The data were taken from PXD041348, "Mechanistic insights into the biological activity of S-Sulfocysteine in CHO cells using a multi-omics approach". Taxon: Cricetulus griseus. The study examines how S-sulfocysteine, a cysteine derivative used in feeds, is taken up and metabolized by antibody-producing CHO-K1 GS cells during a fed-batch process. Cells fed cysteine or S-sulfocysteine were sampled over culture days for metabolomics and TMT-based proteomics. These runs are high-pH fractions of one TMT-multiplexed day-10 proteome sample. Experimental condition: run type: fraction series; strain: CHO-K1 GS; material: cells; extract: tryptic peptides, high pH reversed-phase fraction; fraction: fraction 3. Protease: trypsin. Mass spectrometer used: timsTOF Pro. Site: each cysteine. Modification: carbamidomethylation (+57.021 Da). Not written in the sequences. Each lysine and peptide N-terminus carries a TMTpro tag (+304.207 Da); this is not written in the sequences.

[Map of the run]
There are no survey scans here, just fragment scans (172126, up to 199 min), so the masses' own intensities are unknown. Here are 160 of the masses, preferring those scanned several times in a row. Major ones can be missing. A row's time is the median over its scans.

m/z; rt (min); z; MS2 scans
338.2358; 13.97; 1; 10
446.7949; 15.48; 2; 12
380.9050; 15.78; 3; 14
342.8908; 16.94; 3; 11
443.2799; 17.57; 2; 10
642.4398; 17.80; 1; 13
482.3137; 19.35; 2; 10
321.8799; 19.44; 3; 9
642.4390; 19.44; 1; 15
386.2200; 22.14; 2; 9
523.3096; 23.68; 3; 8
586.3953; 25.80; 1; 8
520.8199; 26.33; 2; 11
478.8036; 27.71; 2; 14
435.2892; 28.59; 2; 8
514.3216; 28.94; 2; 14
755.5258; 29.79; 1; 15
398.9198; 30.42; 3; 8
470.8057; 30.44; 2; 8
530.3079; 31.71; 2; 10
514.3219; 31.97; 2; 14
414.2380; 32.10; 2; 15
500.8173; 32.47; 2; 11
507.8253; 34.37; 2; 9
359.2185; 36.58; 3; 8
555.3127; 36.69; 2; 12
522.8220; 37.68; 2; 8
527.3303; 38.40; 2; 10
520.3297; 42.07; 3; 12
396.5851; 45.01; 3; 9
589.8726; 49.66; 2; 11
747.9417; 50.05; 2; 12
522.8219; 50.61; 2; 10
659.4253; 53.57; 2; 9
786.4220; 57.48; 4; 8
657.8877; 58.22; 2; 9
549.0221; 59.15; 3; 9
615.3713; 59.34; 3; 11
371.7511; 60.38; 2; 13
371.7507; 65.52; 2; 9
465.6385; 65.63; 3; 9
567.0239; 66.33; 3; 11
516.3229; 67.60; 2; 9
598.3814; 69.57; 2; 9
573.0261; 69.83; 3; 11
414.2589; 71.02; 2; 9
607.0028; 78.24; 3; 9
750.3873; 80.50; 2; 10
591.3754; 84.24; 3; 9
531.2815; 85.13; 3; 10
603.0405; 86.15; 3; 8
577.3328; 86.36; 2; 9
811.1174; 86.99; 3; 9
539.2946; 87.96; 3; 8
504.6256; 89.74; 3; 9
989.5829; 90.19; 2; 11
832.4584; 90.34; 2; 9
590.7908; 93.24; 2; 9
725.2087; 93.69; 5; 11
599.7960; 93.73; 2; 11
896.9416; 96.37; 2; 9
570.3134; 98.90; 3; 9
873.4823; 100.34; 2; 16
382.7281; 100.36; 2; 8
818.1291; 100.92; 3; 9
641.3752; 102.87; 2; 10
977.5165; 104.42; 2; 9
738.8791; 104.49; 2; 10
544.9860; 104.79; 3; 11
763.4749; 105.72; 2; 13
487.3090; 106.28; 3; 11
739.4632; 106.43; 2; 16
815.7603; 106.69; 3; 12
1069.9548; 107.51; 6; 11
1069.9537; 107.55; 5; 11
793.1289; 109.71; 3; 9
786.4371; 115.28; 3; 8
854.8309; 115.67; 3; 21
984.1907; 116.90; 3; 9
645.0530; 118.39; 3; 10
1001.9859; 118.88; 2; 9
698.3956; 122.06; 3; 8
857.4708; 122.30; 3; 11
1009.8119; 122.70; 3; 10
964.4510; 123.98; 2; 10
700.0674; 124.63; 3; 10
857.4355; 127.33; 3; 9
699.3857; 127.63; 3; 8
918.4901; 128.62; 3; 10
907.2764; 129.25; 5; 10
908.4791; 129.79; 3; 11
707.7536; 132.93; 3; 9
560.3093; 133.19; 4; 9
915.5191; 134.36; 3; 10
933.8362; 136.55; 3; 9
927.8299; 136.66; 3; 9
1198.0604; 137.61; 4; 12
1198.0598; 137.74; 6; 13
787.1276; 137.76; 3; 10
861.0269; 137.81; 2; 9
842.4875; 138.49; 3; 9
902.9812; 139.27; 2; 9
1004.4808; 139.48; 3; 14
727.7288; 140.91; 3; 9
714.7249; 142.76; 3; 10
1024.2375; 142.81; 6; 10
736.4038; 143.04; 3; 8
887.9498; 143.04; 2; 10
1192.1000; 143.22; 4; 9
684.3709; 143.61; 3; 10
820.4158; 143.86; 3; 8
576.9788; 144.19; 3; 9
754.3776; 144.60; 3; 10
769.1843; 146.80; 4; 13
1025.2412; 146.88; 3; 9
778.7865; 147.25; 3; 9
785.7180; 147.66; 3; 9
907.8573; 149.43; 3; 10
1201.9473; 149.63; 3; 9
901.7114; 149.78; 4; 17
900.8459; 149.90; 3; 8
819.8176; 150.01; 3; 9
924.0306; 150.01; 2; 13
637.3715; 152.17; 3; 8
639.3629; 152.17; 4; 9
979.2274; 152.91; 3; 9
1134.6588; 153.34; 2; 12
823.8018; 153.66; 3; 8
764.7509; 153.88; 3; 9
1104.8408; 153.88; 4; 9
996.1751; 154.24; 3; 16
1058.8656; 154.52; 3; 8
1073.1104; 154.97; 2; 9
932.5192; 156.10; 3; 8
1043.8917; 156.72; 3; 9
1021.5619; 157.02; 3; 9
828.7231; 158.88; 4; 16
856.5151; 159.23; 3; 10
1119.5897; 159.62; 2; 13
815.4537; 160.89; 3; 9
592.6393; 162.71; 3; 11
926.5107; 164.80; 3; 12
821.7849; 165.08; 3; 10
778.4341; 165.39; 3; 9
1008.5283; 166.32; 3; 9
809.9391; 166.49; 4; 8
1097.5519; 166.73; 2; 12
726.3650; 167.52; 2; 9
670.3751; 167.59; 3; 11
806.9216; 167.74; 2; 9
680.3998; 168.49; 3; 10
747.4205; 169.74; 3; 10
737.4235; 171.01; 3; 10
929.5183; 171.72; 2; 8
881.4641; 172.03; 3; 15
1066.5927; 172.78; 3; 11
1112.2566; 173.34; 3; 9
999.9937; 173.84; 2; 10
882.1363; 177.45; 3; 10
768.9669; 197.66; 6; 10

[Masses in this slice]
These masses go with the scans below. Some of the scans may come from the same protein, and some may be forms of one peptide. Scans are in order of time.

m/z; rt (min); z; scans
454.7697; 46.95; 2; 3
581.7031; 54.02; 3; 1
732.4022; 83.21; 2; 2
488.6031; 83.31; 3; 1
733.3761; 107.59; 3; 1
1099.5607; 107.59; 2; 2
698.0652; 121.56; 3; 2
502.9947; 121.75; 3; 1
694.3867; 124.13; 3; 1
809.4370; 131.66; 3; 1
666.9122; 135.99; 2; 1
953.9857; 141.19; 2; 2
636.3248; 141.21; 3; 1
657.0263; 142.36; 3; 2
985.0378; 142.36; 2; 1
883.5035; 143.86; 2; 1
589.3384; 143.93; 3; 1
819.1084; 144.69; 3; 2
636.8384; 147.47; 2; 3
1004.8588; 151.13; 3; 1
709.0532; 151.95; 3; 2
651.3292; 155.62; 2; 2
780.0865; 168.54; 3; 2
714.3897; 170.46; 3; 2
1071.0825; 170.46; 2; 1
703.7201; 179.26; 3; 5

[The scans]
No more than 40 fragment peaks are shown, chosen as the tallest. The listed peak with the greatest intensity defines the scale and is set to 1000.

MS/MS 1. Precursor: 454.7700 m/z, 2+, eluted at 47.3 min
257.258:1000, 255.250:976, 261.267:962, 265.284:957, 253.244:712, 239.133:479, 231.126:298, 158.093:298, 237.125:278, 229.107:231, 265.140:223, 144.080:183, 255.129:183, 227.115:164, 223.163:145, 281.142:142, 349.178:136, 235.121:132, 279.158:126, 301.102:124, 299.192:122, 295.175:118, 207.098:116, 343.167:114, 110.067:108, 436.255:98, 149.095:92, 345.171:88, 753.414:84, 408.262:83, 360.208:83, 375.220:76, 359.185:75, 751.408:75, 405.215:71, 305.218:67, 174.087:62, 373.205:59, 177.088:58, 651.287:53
Best match: none found

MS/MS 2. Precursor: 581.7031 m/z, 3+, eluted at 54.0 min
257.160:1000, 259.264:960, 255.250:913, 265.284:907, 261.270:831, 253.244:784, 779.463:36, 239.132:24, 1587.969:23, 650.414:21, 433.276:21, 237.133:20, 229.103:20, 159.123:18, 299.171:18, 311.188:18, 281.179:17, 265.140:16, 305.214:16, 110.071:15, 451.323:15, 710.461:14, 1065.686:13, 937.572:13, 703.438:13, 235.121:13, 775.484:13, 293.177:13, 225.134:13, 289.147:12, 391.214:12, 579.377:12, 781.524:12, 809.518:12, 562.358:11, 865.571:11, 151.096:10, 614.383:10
Best match: QKVEAQK
How sure: fairly high, 90%
From: Outer mitochondrial transmembrane helix translocase (Atad1, A0A8C2LQ05)
Identified fragments: 305.214 -> tag ion, 433.276 -> b1, 451.323 -> y1, 562.358 -> y2-NH3, 579.377 -> y2, 650.414 -> y3, 779.463 -> y4, 865.571 -> b2

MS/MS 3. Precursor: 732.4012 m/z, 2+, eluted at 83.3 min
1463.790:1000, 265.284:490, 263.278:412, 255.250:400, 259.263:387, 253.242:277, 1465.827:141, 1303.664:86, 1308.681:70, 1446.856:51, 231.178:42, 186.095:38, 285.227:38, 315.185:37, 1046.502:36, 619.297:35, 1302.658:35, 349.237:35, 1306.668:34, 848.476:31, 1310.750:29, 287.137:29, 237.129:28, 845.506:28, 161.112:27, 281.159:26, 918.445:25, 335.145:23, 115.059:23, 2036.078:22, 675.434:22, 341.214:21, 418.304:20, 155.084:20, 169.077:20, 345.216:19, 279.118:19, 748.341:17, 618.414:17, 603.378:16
Best match: LQGLEANCVR
How sure: fairly high, 90%
From: Pre-B-cell leukemia transcription factor-interacting protein 1 isoform X1 (Pbxip1, A0A9J7J9V7)
Identified fragments: 603.378 -> b3, 619.297 -> y5, 748.341 -> y6, 845.506 -> b5, 918.445 -> y8, 1046.502 -> y9, 1463.790 -> precursor

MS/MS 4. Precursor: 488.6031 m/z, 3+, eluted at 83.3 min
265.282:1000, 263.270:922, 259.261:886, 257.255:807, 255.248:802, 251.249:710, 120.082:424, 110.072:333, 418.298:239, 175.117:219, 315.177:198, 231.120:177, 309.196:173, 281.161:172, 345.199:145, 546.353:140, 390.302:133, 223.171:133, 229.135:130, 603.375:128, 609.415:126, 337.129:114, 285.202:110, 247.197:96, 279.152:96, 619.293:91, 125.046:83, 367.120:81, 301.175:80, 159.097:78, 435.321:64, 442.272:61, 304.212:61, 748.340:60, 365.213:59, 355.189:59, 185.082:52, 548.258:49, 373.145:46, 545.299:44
Same neutral mass as scan 3, at another charge and at about the same time. Shared peaks include scan 3's b3, y5 and y6.
Best match: LQGLEANCVR
How sure: fairly high, 90%
From: Pre-B-cell leukemia transcription factor-interacting protein 1 isoform X1 (Pbxip1, A0A9J7J9V7)
Identified fragments: 175.117 -> y1, 390.302 -> a1, 418.298 -> b1, 546.353 -> b2, 548.258 -> y4, 603.375 -> b3, 619.293 -> y5, 748.340 -> y6

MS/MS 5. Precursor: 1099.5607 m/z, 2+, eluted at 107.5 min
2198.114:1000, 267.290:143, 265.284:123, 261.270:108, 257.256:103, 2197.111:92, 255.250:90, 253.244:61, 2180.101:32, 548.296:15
Best match: GADGVCLNWGGGPSDK
How sure: low, 60%
Competing matches: another sequence or form - low, 40%
From: Pre-B-cell leukemia transcription factor-interacting protein 1 isoform X1 (Pbxip1, A0A9J7J9V7), if the peptide is right
Identified fragments: 548.296 -> b3, 2198.114 -> precursor

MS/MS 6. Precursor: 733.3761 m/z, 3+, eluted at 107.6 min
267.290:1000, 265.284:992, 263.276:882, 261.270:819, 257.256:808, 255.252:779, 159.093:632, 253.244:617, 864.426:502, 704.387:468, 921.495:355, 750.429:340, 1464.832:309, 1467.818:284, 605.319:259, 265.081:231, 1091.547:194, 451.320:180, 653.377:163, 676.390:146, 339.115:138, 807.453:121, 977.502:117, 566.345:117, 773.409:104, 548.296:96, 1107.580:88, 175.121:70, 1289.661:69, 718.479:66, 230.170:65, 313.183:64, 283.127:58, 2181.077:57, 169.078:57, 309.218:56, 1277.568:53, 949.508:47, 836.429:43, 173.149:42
Best match: GADGVCLNWGGGPSDK
How sure: high, 99%
From: Pre-B-cell leukemia transcription factor-interacting protein 1 isoform X1 (Pbxip1, A0A9J7J9V7)
Identified fragments: 159.093 -> W immonium, 451.320 -> y1, 548.296 -> b3, 566.345 -> y2, 605.319 -> b4, 653.377 -> y3, 676.390 -> a5, 704.387 -> b5, 750.429 -> y4, 807.453 -> y5, 836.429 -> a6, 864.426 -> b6, 921.495 -> y7, 949.508 -> a7, 977.502 -> b7, 1091.547 -> b8, 1107.580 -> y8

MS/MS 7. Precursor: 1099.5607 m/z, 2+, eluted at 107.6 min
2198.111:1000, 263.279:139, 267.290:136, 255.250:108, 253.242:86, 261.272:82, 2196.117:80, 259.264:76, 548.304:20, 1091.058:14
Best match: GADGVCLNWGGGPSDK
How sure: low, 60%
Competing matches: another sequence or form - low, 40%
From: Pre-B-cell leukemia transcription factor-interacting protein 1 isoform X1 (Pbxip1, A0A9J7J9V7), if the peptide is right
Identified fragments: 548.304 -> b3, 1091.058 -> precursor-NH3^2, 2198.111 -> precursor

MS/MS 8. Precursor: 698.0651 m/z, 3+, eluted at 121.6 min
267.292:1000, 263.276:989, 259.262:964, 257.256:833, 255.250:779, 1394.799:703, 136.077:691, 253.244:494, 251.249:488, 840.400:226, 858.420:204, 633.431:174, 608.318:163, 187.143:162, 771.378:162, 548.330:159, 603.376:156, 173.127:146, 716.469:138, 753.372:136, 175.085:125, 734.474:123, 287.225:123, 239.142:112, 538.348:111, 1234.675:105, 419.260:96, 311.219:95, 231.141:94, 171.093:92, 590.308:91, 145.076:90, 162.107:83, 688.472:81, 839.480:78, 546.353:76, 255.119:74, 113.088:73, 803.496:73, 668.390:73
Best match: LQGLSSLTYASESK
How sure: fairly high, 90%
From: Tetratricopeptide repeat domain 39C (Ttc39c, A0A8C2MXH9)
Identified fragments: 136.077 -> Y immonium, 538.348 -> y2, 546.353 -> b2, 603.376 -> b3, 716.469 -> b4, 803.496 -> b5

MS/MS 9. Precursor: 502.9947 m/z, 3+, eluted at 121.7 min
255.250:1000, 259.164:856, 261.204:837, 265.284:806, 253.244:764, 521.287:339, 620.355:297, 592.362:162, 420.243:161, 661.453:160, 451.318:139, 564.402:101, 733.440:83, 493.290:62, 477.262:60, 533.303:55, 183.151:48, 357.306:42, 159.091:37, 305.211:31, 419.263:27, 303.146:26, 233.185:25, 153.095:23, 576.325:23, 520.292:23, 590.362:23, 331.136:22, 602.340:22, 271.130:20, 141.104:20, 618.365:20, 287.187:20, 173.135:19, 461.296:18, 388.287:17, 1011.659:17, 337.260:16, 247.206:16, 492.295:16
Best match: DTVILPIK
How sure: high, 99%
From: Outer mitochondrial transmembrane helix translocase (Atad1, A0A8C2LQ05)
Identified fragments: 305.211 -> tag ion, 420.243 -> b1, 451.318 -> y1, 493.290 -> a2, 521.287 -> b2, 564.402 -> y2, 592.362 -> a3, 602.340 -> b3-H2O, 620.355 -> b3, 661.453 -> y3, 733.440 -> b4

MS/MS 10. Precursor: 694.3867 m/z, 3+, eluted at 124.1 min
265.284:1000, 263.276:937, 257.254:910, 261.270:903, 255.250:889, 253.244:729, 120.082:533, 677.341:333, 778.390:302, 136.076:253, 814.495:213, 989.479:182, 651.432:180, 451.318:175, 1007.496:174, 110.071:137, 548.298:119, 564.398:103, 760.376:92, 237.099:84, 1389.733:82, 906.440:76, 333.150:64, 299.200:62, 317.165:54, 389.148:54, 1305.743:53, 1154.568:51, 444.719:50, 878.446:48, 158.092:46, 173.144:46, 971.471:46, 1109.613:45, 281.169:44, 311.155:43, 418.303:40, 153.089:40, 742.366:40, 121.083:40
Best match: NEETQTFIYSLK
How sure: high, 99%
From: Fibronectin type III and SPRY domain-containing protein 1 (Fsd1, G3HCF4)
Identified fragments: 120.082 -> F immonium, 136.076 -> Y immonium, 451.318 -> y1, 548.298 -> b2, 564.398 -> y2, 651.432 -> y3, 677.341 -> b3, 760.376 -> b4-H2O, 778.390 -> b4, 814.495 -> y4, 878.446 -> a5, 906.440 -> b5, 989.479 -> b6-H2O, 1007.496 -> b6, 1154.568 -> b7

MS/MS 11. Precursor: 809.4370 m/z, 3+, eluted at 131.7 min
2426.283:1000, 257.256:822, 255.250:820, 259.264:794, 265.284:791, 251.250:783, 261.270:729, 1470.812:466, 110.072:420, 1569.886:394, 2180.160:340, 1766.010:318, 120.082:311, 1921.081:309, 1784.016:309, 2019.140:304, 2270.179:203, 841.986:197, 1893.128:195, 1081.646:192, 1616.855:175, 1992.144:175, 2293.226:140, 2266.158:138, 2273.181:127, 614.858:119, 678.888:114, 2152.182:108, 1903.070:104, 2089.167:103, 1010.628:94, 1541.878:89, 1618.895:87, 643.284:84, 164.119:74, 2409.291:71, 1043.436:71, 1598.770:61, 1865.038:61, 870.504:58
Best match: SKDAAFQNVLTHVCLD
How sure: high, 99%
From: Outer mitochondrial transmembrane helix translocase (Atad1, A0A8C2LQ05)
Identified fragments: 110.072 -> H immonium, 120.082 -> F immonium, 614.858 -> b6^2, 643.284 -> y5, 678.888 -> b7^2, 841.986 -> b10^2, 1081.646 -> b5, 1470.812 -> b8, 1541.878 -> a9, 1569.886 -> b9, 1766.010 -> b11-H2O, 1784.016 -> b11, 1903.070 -> b12-H2O, 1921.081 -> b12, 2152.182 -> a14, 2180.160 -> b14, 2293.226 -> b15, 2426.283 -> precursor

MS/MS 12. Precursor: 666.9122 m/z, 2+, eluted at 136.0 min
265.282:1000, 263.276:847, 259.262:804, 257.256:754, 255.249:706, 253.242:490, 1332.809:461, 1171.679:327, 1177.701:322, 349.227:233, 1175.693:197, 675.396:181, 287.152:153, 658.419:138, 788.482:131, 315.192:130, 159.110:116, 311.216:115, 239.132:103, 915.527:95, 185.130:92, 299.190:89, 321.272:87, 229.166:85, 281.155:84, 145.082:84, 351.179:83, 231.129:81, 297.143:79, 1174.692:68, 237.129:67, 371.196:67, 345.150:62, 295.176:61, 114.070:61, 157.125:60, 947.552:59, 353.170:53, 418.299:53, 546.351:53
Best match: LQELASVLR
How sure: fairly high, 90%
From: Pre-B-cell leukemia transcription factor-interacting protein 1 isoform X1 (Pbxip1, A0A9J7J9V7)
Identified fragments: 418.299 -> b1, 546.351 -> b2, 658.419 -> y6, 675.396 -> b3, 788.482 -> b4, 915.527 -> y8, 1332.809 -> precursor

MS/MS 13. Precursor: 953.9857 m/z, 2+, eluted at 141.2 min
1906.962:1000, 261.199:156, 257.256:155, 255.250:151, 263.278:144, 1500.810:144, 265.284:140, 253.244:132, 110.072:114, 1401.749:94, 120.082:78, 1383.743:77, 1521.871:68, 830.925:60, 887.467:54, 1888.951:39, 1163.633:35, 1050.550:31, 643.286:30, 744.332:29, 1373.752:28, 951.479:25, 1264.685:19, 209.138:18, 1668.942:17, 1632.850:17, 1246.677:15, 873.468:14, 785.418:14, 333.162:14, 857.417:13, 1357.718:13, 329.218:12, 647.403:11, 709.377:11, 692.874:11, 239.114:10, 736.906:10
Relative to scan 11, this peptide measures about 519.33 Da lighter. The peaks in common include scan 11's y5. Moved by the same mass: that scan's b8 to 951.479 (b6 here), b9 to 1050.550 (b7 here), b11 to 1264.685 (b9 here), b12 to 1401.749 (b10 here).
Best match: DAAFQNVLTHVCLD
How sure: high, 99%
From: Outer mitochondrial transmembrane helix translocase (Atad1, A0A8C2LQ05)
Identified fragments: 110.072 -> H immonium, 120.082 -> F immonium, 643.286 -> y5, 709.377 -> b4, 744.332 -> y6, 830.925 -> b12^2, 857.417 -> y7, 887.467 -> b13^2, 951.479 -> b6, 1050.550 -> b7, 1163.633 -> b8, 1246.677 -> b9-H2O, 1264.685 -> b9, 1373.752 -> a10, 1383.743 -> b10-H2O, 1401.749 -> b10, 1500.810 -> b11, 1906.962 -> precursor

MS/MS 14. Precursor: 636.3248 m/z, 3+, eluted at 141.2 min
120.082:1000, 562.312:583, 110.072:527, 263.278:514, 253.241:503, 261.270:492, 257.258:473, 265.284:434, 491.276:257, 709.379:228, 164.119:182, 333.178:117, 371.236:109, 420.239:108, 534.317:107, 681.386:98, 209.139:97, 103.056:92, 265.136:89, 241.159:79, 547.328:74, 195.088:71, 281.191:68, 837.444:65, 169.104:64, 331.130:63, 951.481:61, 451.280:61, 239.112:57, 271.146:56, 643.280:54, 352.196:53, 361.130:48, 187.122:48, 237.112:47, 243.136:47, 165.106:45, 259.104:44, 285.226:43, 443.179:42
The same neutral mass as scan 13, at another charge and at about the same time. Recurring here: that scan's b4, b6 and y5.
Best match: DAAFQNVLTHVCLD
How sure: high, 99%
From: Outer mitochondrial transmembrane helix translocase (Atad1, A0A8C2LQ05)
Identified fragments: 110.072 -> H immonium, 120.082 -> F immonium, 239.112 -> TH internal, 352.196 -> LTH internal, 420.239 -> b1, 491.276 -> b2, 534.317 -> a3, 562.312 -> b3, 643.280 -> y5, 681.386 -> a4, 709.379 -> b4, 837.444 -> b5, 951.481 -> b6

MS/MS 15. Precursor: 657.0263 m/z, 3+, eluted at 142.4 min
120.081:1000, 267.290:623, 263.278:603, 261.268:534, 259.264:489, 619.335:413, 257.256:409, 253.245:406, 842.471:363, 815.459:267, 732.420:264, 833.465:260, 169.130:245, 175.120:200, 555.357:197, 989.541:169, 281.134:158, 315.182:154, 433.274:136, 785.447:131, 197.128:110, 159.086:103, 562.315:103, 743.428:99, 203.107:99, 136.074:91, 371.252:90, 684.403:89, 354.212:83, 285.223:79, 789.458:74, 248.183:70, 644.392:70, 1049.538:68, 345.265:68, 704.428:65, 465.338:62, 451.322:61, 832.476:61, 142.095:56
Best match: QEGLTFFGTELAPVR
How sure: high, 99%
From: Pre-B-cell leukemia transcription factor-interacting protein 1 isoform X1 (Pbxip1, A0A9J7J9V7)
Identified fragments: 120.081 -> F immonium, 175.120 -> y1, 197.128 -> PV internal, 354.212 -> y3-NH3, 433.274 -> b1, 555.357 -> y5, 562.315 -> b2, 619.335 -> b3, 684.403 -> y6, 704.428 -> a4, 732.420 -> b4, 785.447 -> y7, 815.459 -> b5-H2O, 833.465 -> b5, 842.471 -> y8, 989.541 -> y9

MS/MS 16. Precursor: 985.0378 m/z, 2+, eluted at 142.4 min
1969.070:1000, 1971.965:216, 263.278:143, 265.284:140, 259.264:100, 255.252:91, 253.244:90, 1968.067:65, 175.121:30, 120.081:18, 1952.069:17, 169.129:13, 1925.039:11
Best match: QEGLTFFGTELAPVR
How sure: low, 60%
Competing matches: another sequence or form - low, 40%
From: Pre-B-cell leukemia transcription factor-interacting protein 1 isoform X1 (Pbxip1, A0A9J7J9V7), if the peptide is right
Identified fragments: 120.081 -> F immonium, 175.121 -> y1, 1969.070 -> precursor

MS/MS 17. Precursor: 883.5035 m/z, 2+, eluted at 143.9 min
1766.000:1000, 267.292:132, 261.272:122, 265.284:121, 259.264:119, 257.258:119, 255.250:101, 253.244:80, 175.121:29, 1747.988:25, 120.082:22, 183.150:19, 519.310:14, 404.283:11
Best match: VDTGTFPITEIIR
How sure: fairly high, 90%
From: Uncharacterized protein LOC118238197 (LOC118238197, A0A9J7K0H3)
Identified fragments: 120.082 -> F immonium, 175.121 -> y1, 404.283 -> b1, 519.310 -> b2, 1766.000 -> precursor

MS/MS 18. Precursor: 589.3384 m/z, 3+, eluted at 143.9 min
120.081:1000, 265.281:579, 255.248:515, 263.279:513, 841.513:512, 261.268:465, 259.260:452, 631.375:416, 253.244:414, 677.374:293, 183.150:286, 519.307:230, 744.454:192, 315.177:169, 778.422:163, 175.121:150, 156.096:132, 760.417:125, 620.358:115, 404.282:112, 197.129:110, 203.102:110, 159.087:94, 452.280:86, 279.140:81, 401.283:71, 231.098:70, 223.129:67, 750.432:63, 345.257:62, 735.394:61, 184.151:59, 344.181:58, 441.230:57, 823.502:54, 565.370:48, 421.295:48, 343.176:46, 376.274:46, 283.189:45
Same neutral mass as scan 17, at another charge and at about the same time. The peaks in common include that scan's b1, b2 and y1.
Best match: VDTGTFPITEIIR
How sure: high, 99%
From: Uncharacterized protein LOC118238197 (LOC118238197, A0A9J7K0H3)
Identified fragments: 120.081 -> F immonium, 175.121 -> y1, 203.102 -> TE-CO internal, 231.098 -> TE internal, 344.181 -> ITE internal, 401.283 -> y3, 404.282 -> b1, 441.230 -> PITE internal, 519.307 -> b2, 620.358 -> b3, 631.375 -> y5, 677.374 -> b4, 744.454 -> y6, 750.432 -> a5, 760.417 -> b5-H2O, 778.422 -> b5, 823.502 -> y7-H2O, 841.513 -> y7

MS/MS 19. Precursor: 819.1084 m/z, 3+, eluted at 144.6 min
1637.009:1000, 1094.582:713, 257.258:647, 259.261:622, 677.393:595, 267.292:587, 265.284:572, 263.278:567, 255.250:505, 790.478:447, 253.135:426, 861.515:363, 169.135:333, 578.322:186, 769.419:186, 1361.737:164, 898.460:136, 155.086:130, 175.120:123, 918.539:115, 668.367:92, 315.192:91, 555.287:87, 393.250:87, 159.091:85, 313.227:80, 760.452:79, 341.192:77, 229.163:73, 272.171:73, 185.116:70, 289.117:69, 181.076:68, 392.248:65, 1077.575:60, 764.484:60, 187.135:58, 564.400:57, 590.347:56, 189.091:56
Best match: SWVLAGSENLPVETLGPEPR
How sure: high, 99%
From: Pre-B-cell leukemia transcription factor-interacting protein 1 isoform X1 (Pbxip1, A0A9J7J9V7)
Identified fragments: 159.091 -> W immonium, 175.120 -> y1, 272.171 -> y2, 392.248 -> b1, 555.287 -> y5, 578.322 -> b2, 668.367 -> y6, 677.393 -> b3, 769.419 -> y7, 790.478 -> b4, 861.515 -> b5, 898.460 -> y8, 918.539 -> b6, 1094.582 -> y10, 1361.737 -> b10

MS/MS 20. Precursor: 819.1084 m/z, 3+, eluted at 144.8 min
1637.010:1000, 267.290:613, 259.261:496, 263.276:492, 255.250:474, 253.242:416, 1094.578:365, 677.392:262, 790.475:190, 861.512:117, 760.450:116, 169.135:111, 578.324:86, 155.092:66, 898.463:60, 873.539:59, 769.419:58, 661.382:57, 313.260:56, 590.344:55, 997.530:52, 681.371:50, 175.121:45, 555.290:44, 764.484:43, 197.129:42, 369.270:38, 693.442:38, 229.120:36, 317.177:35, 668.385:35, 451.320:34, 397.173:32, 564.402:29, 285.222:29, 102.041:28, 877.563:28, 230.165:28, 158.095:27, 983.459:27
The same precursor as scan 19 and at about the same time. Recurring here: that scan's b3, b4, b5, y1, y5, y7, y8 and y10.
Best match: SWVLAGSENLPVETLGPEPR
How sure: high, 99%
From: Pre-B-cell leukemia transcription factor-interacting protein 1 isoform X1 (Pbxip1, A0A9J7J9V7)
Identified fragments: 158.095 -> y1-NH3, 175.121 -> y1, 555.290 -> y5, 578.324 -> b2, 677.392 -> b3, 769.419 -> y7, 790.475 -> b4, 861.512 -> b5, 898.463 -> y8, 997.530 -> y9, 1094.578 -> y10

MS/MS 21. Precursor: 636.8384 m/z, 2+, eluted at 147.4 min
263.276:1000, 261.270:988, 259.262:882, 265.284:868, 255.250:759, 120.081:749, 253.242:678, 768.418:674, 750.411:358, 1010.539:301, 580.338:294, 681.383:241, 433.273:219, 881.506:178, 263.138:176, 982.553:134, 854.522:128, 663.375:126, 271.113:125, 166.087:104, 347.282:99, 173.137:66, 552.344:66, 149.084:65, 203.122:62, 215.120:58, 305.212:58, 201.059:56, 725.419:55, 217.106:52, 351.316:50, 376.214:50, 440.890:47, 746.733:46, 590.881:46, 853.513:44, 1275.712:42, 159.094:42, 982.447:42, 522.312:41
Best match: GAFTSLEPF
How sure: fairly high, 90%
From: Uncharacterized protein LOC118238197 (LOC118238197, A0A9J7K0H3)
Identified fragments: 120.081 -> F immonium, 166.087 -> y1, 263.138 -> y2, 305.212 -> tag ion, 433.273 -> b2, 552.344 -> a3, 580.338 -> b3, 663.375 -> b4-H2O, 681.383 -> b4, 750.411 -> b5-H2O, 768.418 -> b5, 853.513 -> a6, 881.506 -> b6, 982.553 -> a7, 1010.539 -> b7

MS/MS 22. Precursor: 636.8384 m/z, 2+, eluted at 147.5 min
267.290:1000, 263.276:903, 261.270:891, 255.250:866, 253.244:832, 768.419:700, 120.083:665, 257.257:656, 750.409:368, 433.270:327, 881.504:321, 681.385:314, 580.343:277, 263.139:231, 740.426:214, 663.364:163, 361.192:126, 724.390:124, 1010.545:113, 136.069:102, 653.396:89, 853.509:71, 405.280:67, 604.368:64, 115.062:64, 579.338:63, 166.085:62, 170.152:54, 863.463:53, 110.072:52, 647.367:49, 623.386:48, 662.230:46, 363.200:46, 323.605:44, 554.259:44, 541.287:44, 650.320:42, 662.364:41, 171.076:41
Same precursor as scan 21 and at about the same time. Shared peaks include scan 21's b2, b3, b4, b5, b6, b7, y1 and y2.
Best match: GAFTSLEPF
How sure: fairly high, 90%
From: Uncharacterized protein LOC118238197 (LOC118238197, A0A9J7K0H3)
Identified fragments: 120.083 -> F immonium, 166.085 -> y1, 263.139 -> y2, 405.280 -> a2, 433.270 -> b2, 580.343 -> b3, 653.396 -> a4, 681.385 -> b4, 740.426 -> a5, 750.409 -> b5-H2O, 768.419 -> b5, 853.509 -> a6, 881.504 -> b6, 1010.545 -> b7

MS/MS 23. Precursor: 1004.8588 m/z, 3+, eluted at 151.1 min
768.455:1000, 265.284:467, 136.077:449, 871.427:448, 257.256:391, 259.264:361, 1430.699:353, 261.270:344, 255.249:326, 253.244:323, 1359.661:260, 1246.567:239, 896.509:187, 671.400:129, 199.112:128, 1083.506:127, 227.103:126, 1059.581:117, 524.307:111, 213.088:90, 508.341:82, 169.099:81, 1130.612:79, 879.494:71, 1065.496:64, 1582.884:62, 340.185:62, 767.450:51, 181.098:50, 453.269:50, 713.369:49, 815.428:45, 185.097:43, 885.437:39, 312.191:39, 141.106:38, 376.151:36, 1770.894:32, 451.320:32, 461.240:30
Best match: TFCGTPDYIAPEIIAYQPYGK
How sure: high, 99%
From: Protein kinase C (Prkca, A0A8C2LA64)
Identified fragments: 136.077 -> Y immonium, 213.088 -> PD internal, 227.103 -> PE internal, 340.185 -> PEI internal, 376.151 -> PDY internal, 451.320 -> y1, 453.269 -> PEII internal, 508.341 -> y2, 524.307 -> PEIIA internal, 671.400 -> y3, 713.369 -> b3, 768.455 -> y4, 871.427 -> b5, 879.494 -> y5-NH3, 896.509 -> y5, 1059.581 -> y6, 1065.496 -> b7-H2O, 1083.506 -> b7, 1130.612 -> y7, 1246.567 -> b8, 1359.661 -> b9, 1430.699 -> b10, 1582.884 -> y11

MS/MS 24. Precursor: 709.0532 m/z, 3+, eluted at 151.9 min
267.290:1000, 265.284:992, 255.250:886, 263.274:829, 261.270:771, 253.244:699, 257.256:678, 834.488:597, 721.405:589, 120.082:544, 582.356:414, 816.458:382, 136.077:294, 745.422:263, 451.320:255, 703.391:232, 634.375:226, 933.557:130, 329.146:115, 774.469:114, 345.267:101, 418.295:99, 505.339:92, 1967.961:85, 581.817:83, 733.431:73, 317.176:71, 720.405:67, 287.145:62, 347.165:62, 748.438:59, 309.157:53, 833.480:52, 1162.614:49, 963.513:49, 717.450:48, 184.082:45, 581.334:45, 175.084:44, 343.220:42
Best match: LSESIVNDFAYMK
How sure: high, 99%
From: Transmembrane emp24 domain-containing protein 10 isoform X2 (Tmed10, A0A8C2LUK4)
Identified fragments: 120.082 -> F immonium, 136.077 -> Y immonium, 329.146 -> VND internal, 418.295 -> b1, 451.320 -> y1, 505.339 -> b2, 582.356 -> y2, 634.375 -> b3, 703.391 -> precursor-NH3^3, 721.405 -> b4, 745.422 -> y3, 816.458 -> y4, 834.488 -> b5, 933.557 -> b6, 963.513 -> y5, 1162.614 -> b8

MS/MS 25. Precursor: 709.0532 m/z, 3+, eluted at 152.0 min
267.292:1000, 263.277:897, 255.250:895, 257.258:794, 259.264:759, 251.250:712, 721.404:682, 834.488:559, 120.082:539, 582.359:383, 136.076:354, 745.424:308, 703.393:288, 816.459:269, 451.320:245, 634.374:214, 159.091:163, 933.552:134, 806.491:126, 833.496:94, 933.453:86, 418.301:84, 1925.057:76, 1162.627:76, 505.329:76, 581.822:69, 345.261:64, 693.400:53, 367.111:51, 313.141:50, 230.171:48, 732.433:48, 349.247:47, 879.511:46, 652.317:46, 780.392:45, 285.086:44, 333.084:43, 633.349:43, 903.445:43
Same precursor as scan 24 and at about the same time. The peaks in common include that scan's b4, b5, b6, b8, y1, y2, y3 and y4.
Best match: LSESIVNDFAYMK
How sure: high, 99%
From: Transmembrane emp24 domain-containing protein 10 isoform X2 (Tmed10, A0A8C2LUK4)
Identified fragments: 120.082 -> F immonium, 136.076 -> Y immonium, 418.301 -> b1, 451.320 -> y1, 505.329 -> b2, 582.359 -> y2, 634.374 -> b3, 721.404 -> b4, 745.424 -> y3, 806.491 -> a5, 816.459 -> y4, 834.488 -> b5, 933.552 -> b6, 1162.627 -> b8

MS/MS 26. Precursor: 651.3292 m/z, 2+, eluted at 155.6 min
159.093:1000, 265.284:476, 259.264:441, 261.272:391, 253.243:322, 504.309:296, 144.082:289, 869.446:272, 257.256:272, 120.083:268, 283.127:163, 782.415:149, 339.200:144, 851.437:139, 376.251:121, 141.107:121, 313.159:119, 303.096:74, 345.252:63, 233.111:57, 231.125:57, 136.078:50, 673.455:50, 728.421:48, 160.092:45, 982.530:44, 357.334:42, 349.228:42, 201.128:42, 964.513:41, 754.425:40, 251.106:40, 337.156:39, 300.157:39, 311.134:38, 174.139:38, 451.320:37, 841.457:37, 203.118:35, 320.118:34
Best match: AQFMSLWD
How sure: high, 98%
From: Outer mitochondrial transmembrane helix translocase (Atad1, A0A8C2LQ05)
Identified fragments: 159.093 -> W immonium, 320.118 -> y2, 376.251 -> b1, 504.309 -> b2, 754.425 -> a4, 782.415 -> b4, 841.457 -> a5, 851.437 -> b5-H2O, 869.446 -> b5, 964.513 -> b6-H2O, 982.530 -> b6

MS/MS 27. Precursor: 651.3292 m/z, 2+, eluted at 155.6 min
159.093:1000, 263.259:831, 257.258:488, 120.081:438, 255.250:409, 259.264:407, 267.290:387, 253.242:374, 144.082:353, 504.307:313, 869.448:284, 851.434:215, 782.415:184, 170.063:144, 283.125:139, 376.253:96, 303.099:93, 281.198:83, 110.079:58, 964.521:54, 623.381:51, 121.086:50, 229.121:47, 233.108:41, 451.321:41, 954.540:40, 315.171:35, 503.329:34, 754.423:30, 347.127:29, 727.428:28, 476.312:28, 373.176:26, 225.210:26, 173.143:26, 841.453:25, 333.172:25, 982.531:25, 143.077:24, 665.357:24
Same precursor as scan 26 and at about the same time. Shared peaks include that scan's b1, b2, b4, b5 and b6.
Best match: AQFMSLWD
How sure: fairly high, 95%
From: Outer mitochondrial transmembrane helix translocase (Atad1, A0A8C2LQ05)
Identified fragments: 120.081 -> F immonium, 121.086 -> F immonium M+1, 159.093 -> W immonium, 376.253 -> b1, 476.312 -> a2, 504.307 -> b2, 623.381 -> a3, 754.423 -> a4, 782.415 -> b4, 841.453 -> a5, 851.434 -> b5-H2O, 869.448 -> b5, 954.540 -> a6, 964.521 -> b6-H2O, 982.531 -> b6

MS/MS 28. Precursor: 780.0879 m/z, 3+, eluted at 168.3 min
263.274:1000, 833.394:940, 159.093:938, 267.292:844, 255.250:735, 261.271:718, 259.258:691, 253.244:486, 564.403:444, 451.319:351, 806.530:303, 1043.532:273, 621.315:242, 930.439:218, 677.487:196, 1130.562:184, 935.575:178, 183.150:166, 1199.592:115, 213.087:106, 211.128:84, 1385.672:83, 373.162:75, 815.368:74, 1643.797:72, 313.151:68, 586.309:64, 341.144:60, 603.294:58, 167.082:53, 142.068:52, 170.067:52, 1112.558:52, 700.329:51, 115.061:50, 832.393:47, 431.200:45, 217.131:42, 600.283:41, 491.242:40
Best match: DNSPDPLSSWEELLK
How sure: high, 99%
From: Pre-B-cell leukemia transcription factor-interacting protein 1 isoform X1 (Pbxip1, A0A9J7J9V7)
Identified fragments: 159.093 -> W immonium, 213.087 -> PD internal, 451.319 -> y1, 564.403 -> y2, 621.315 -> b3, 677.487 -> y3, 700.329 -> PLSSWE internal, 806.530 -> y4, 833.394 -> b5, 930.439 -> b6, 935.575 -> y5, 1043.532 -> b7, 1112.558 -> b8-H2O, 1130.562 -> b8, 1199.592 -> b9-H2O, 1385.672 -> b10-H2O

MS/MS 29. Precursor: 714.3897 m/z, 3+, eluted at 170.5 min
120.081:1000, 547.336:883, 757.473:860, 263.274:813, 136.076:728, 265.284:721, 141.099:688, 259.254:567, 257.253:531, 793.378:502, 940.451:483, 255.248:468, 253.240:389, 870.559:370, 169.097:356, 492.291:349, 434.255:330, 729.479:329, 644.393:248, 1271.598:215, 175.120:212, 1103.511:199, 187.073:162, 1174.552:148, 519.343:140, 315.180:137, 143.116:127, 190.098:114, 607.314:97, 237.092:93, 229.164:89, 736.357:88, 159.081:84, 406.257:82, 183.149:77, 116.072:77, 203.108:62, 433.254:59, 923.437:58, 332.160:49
Best match: ELPLLPAYFGEDGIFR
How sure: high, 99%
From: Pre-B-cell leukemia transcription factor-interacting protein 1 isoform X1 (Pbxip1, A0A9J7J9V7)
Identified fragments: 120.081 -> F immonium, 136.076 -> Y immonium, 169.097 -> PA internal, 175.120 -> y1, 332.160 -> PAY internal, 406.257 -> a1, 434.255 -> b1, 492.291 -> y4, 519.343 -> a2, 547.336 -> b2, 607.314 -> y5, 644.393 -> b3, 729.479 -> a4, 736.357 -> y6, 757.473 -> b4, 793.378 -> y7, 870.559 -> b5, 923.437 -> y8-NH3, 940.451 -> y8, 1103.511 -> y9, 1174.552 -> y10, 1271.598 -> y11

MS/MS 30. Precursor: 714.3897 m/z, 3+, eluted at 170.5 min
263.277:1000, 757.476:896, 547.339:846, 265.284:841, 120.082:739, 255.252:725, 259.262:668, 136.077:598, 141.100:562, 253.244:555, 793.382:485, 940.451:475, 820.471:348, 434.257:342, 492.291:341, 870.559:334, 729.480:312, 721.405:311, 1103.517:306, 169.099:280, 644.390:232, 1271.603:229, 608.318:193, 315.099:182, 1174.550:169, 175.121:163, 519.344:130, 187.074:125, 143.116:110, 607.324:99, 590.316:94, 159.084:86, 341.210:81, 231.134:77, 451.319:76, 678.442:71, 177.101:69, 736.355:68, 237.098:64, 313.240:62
Same precursor as scan 29 and at about the same time. Shared peaks include that scan's y4, y5, y6, y7, y8, y9, y10 and y11.
Best match: ELPLLPAYFGEDGIFR
How sure: high, 99%
From: Pre-B-cell leukemia transcription factor-interacting protein 1 isoform X1 (Pbxip1, A0A9J7J9V7)
Identified fragments: 120.082 -> F immonium, 136.077 -> Y immonium, 175.121 -> y1, 434.257 -> b1, 492.291 -> y4, 519.344 -> a2, 547.339 -> b2, 607.324 -> y5, 644.390 -> b3, 729.480 -> a4, 736.355 -> y6, 757.476 -> b4, 793.382 -> y7, 870.559 -> b5, 940.451 -> y8, 1103.517 -> y9, 1174.550 -> y10, 1271.603 -> y11

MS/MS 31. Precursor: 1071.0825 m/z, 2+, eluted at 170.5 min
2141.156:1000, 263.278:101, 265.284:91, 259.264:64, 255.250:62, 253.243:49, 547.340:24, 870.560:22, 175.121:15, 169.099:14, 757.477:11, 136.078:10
Same neutral mass as scan 29, at another charge and at about the same time. Recurring here: scan 29's b2, b4, b5 and y1.
Best match: ELPLLPAYFGEDGIFR
How sure: fairly high, 90%
From: Pre-B-cell leukemia transcription factor-interacting protein 1 isoform X1 (Pbxip1, A0A9J7J9V7)
Identified fragments: 136.078 -> Y immonium, 175.121 -> y1, 547.340 -> b2, 757.477 -> b4, 870.560 -> b5, 2141.156 -> precursor

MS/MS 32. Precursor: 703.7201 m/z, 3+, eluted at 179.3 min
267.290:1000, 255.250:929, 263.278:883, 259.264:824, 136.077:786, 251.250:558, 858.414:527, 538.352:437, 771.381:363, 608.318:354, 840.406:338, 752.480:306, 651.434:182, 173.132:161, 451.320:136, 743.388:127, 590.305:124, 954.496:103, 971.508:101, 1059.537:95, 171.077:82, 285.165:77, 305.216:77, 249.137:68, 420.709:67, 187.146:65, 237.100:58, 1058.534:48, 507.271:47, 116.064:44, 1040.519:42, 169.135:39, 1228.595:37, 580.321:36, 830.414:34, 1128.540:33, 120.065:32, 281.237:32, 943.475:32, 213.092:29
Best match: not identified

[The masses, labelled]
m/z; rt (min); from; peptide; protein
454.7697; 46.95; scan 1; no label; -
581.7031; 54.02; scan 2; QKVEAQK; Atad1
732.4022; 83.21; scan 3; LQGLEANCVR; Pbxip1
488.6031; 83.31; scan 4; LQGLEANCVR; Pbxip1
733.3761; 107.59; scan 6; GADGVCLNWGGGPSDK; Pbxip1
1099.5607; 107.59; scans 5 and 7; GADGVCLNWGGGPSDK (uncertain); Pbxip1, if the peptide is right
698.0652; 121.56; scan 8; LQGLSSLTYASESK; Ttc39c
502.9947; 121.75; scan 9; DTVILPIK; Atad1
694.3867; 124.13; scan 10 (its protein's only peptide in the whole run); NEETQTFIYSLK; Fsd1 (rests on one peptide)
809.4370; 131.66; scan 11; SKDAAFQNVLTHVCLD; Atad1
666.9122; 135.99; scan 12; LQELASVLR; Pbxip1
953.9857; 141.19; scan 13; DAAFQNVLTHVCLD; Atad1
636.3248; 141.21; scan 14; DAAFQNVLTHVCLD; Atad1
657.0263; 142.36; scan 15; QEGLTFFGTELAPVR; Pbxip1
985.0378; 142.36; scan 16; QEGLTFFGTELAPVR (uncertain); Pbxip1, if the peptide is right
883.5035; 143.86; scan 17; VDTGTFPITEIIR; Uncharacterized protein LOC118238197 (A0A9J7K0H3)
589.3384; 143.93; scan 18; VDTGTFPITEIIR; Uncharacterized protein LOC118238197 (A0A9J7K0H3)
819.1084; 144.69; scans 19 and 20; SWVLAGSENLPVETLGPEPR; Pbxip1
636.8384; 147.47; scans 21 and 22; GAFTSLEPF; Uncharacterized protein LOC118238197 (A0A9J7K0H3)
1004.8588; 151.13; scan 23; TFCGTPDYIAPEIIAYQPYGK; Prkca
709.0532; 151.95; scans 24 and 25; LSESIVNDFAYMK; Tmed10
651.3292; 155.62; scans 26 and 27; AQFMSLWD; Atad1
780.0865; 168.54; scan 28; DNSPDPLSSWEELLK; Pbxip1
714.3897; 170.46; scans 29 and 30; ELPLLPAYFGEDGIFR; Pbxip1
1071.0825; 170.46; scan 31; ELPLLPAYFGEDGIFR; Pbxip1
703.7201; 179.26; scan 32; no label; -

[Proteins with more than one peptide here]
- Scans 2, 9, 11, 13, 14, 26 and 27: 5 peptides of Outer mitochondrial transmembrane helix translocase (Atad1, A0A8C2LQ05). These scans cover residues 47-53, 105-112, 214-221 and 346-361 of its 361 residues.
- Scans 3, 4, 6, 12, 15, 19, 20, 28, 29, 30 and 31: 7 peptides of Pre-B-cell leukemia transcription factor-interacting protein 1 isoform X1 (Pbxip1, A0A9J7J9V7). These scans cover residues 11-30, 339-364, 639-653, 671-694 and 709-724 of its 805 residues. Scans 5, 7 and 16 may belong here too.
- Scans 17, 18, 21 and 22: 2 peptides of Uncharacterized protein LOC118238197 (LOC118238197, A0A9J7K0H3). These scans cover residues 240-248 and 349-361 of its 583 residues.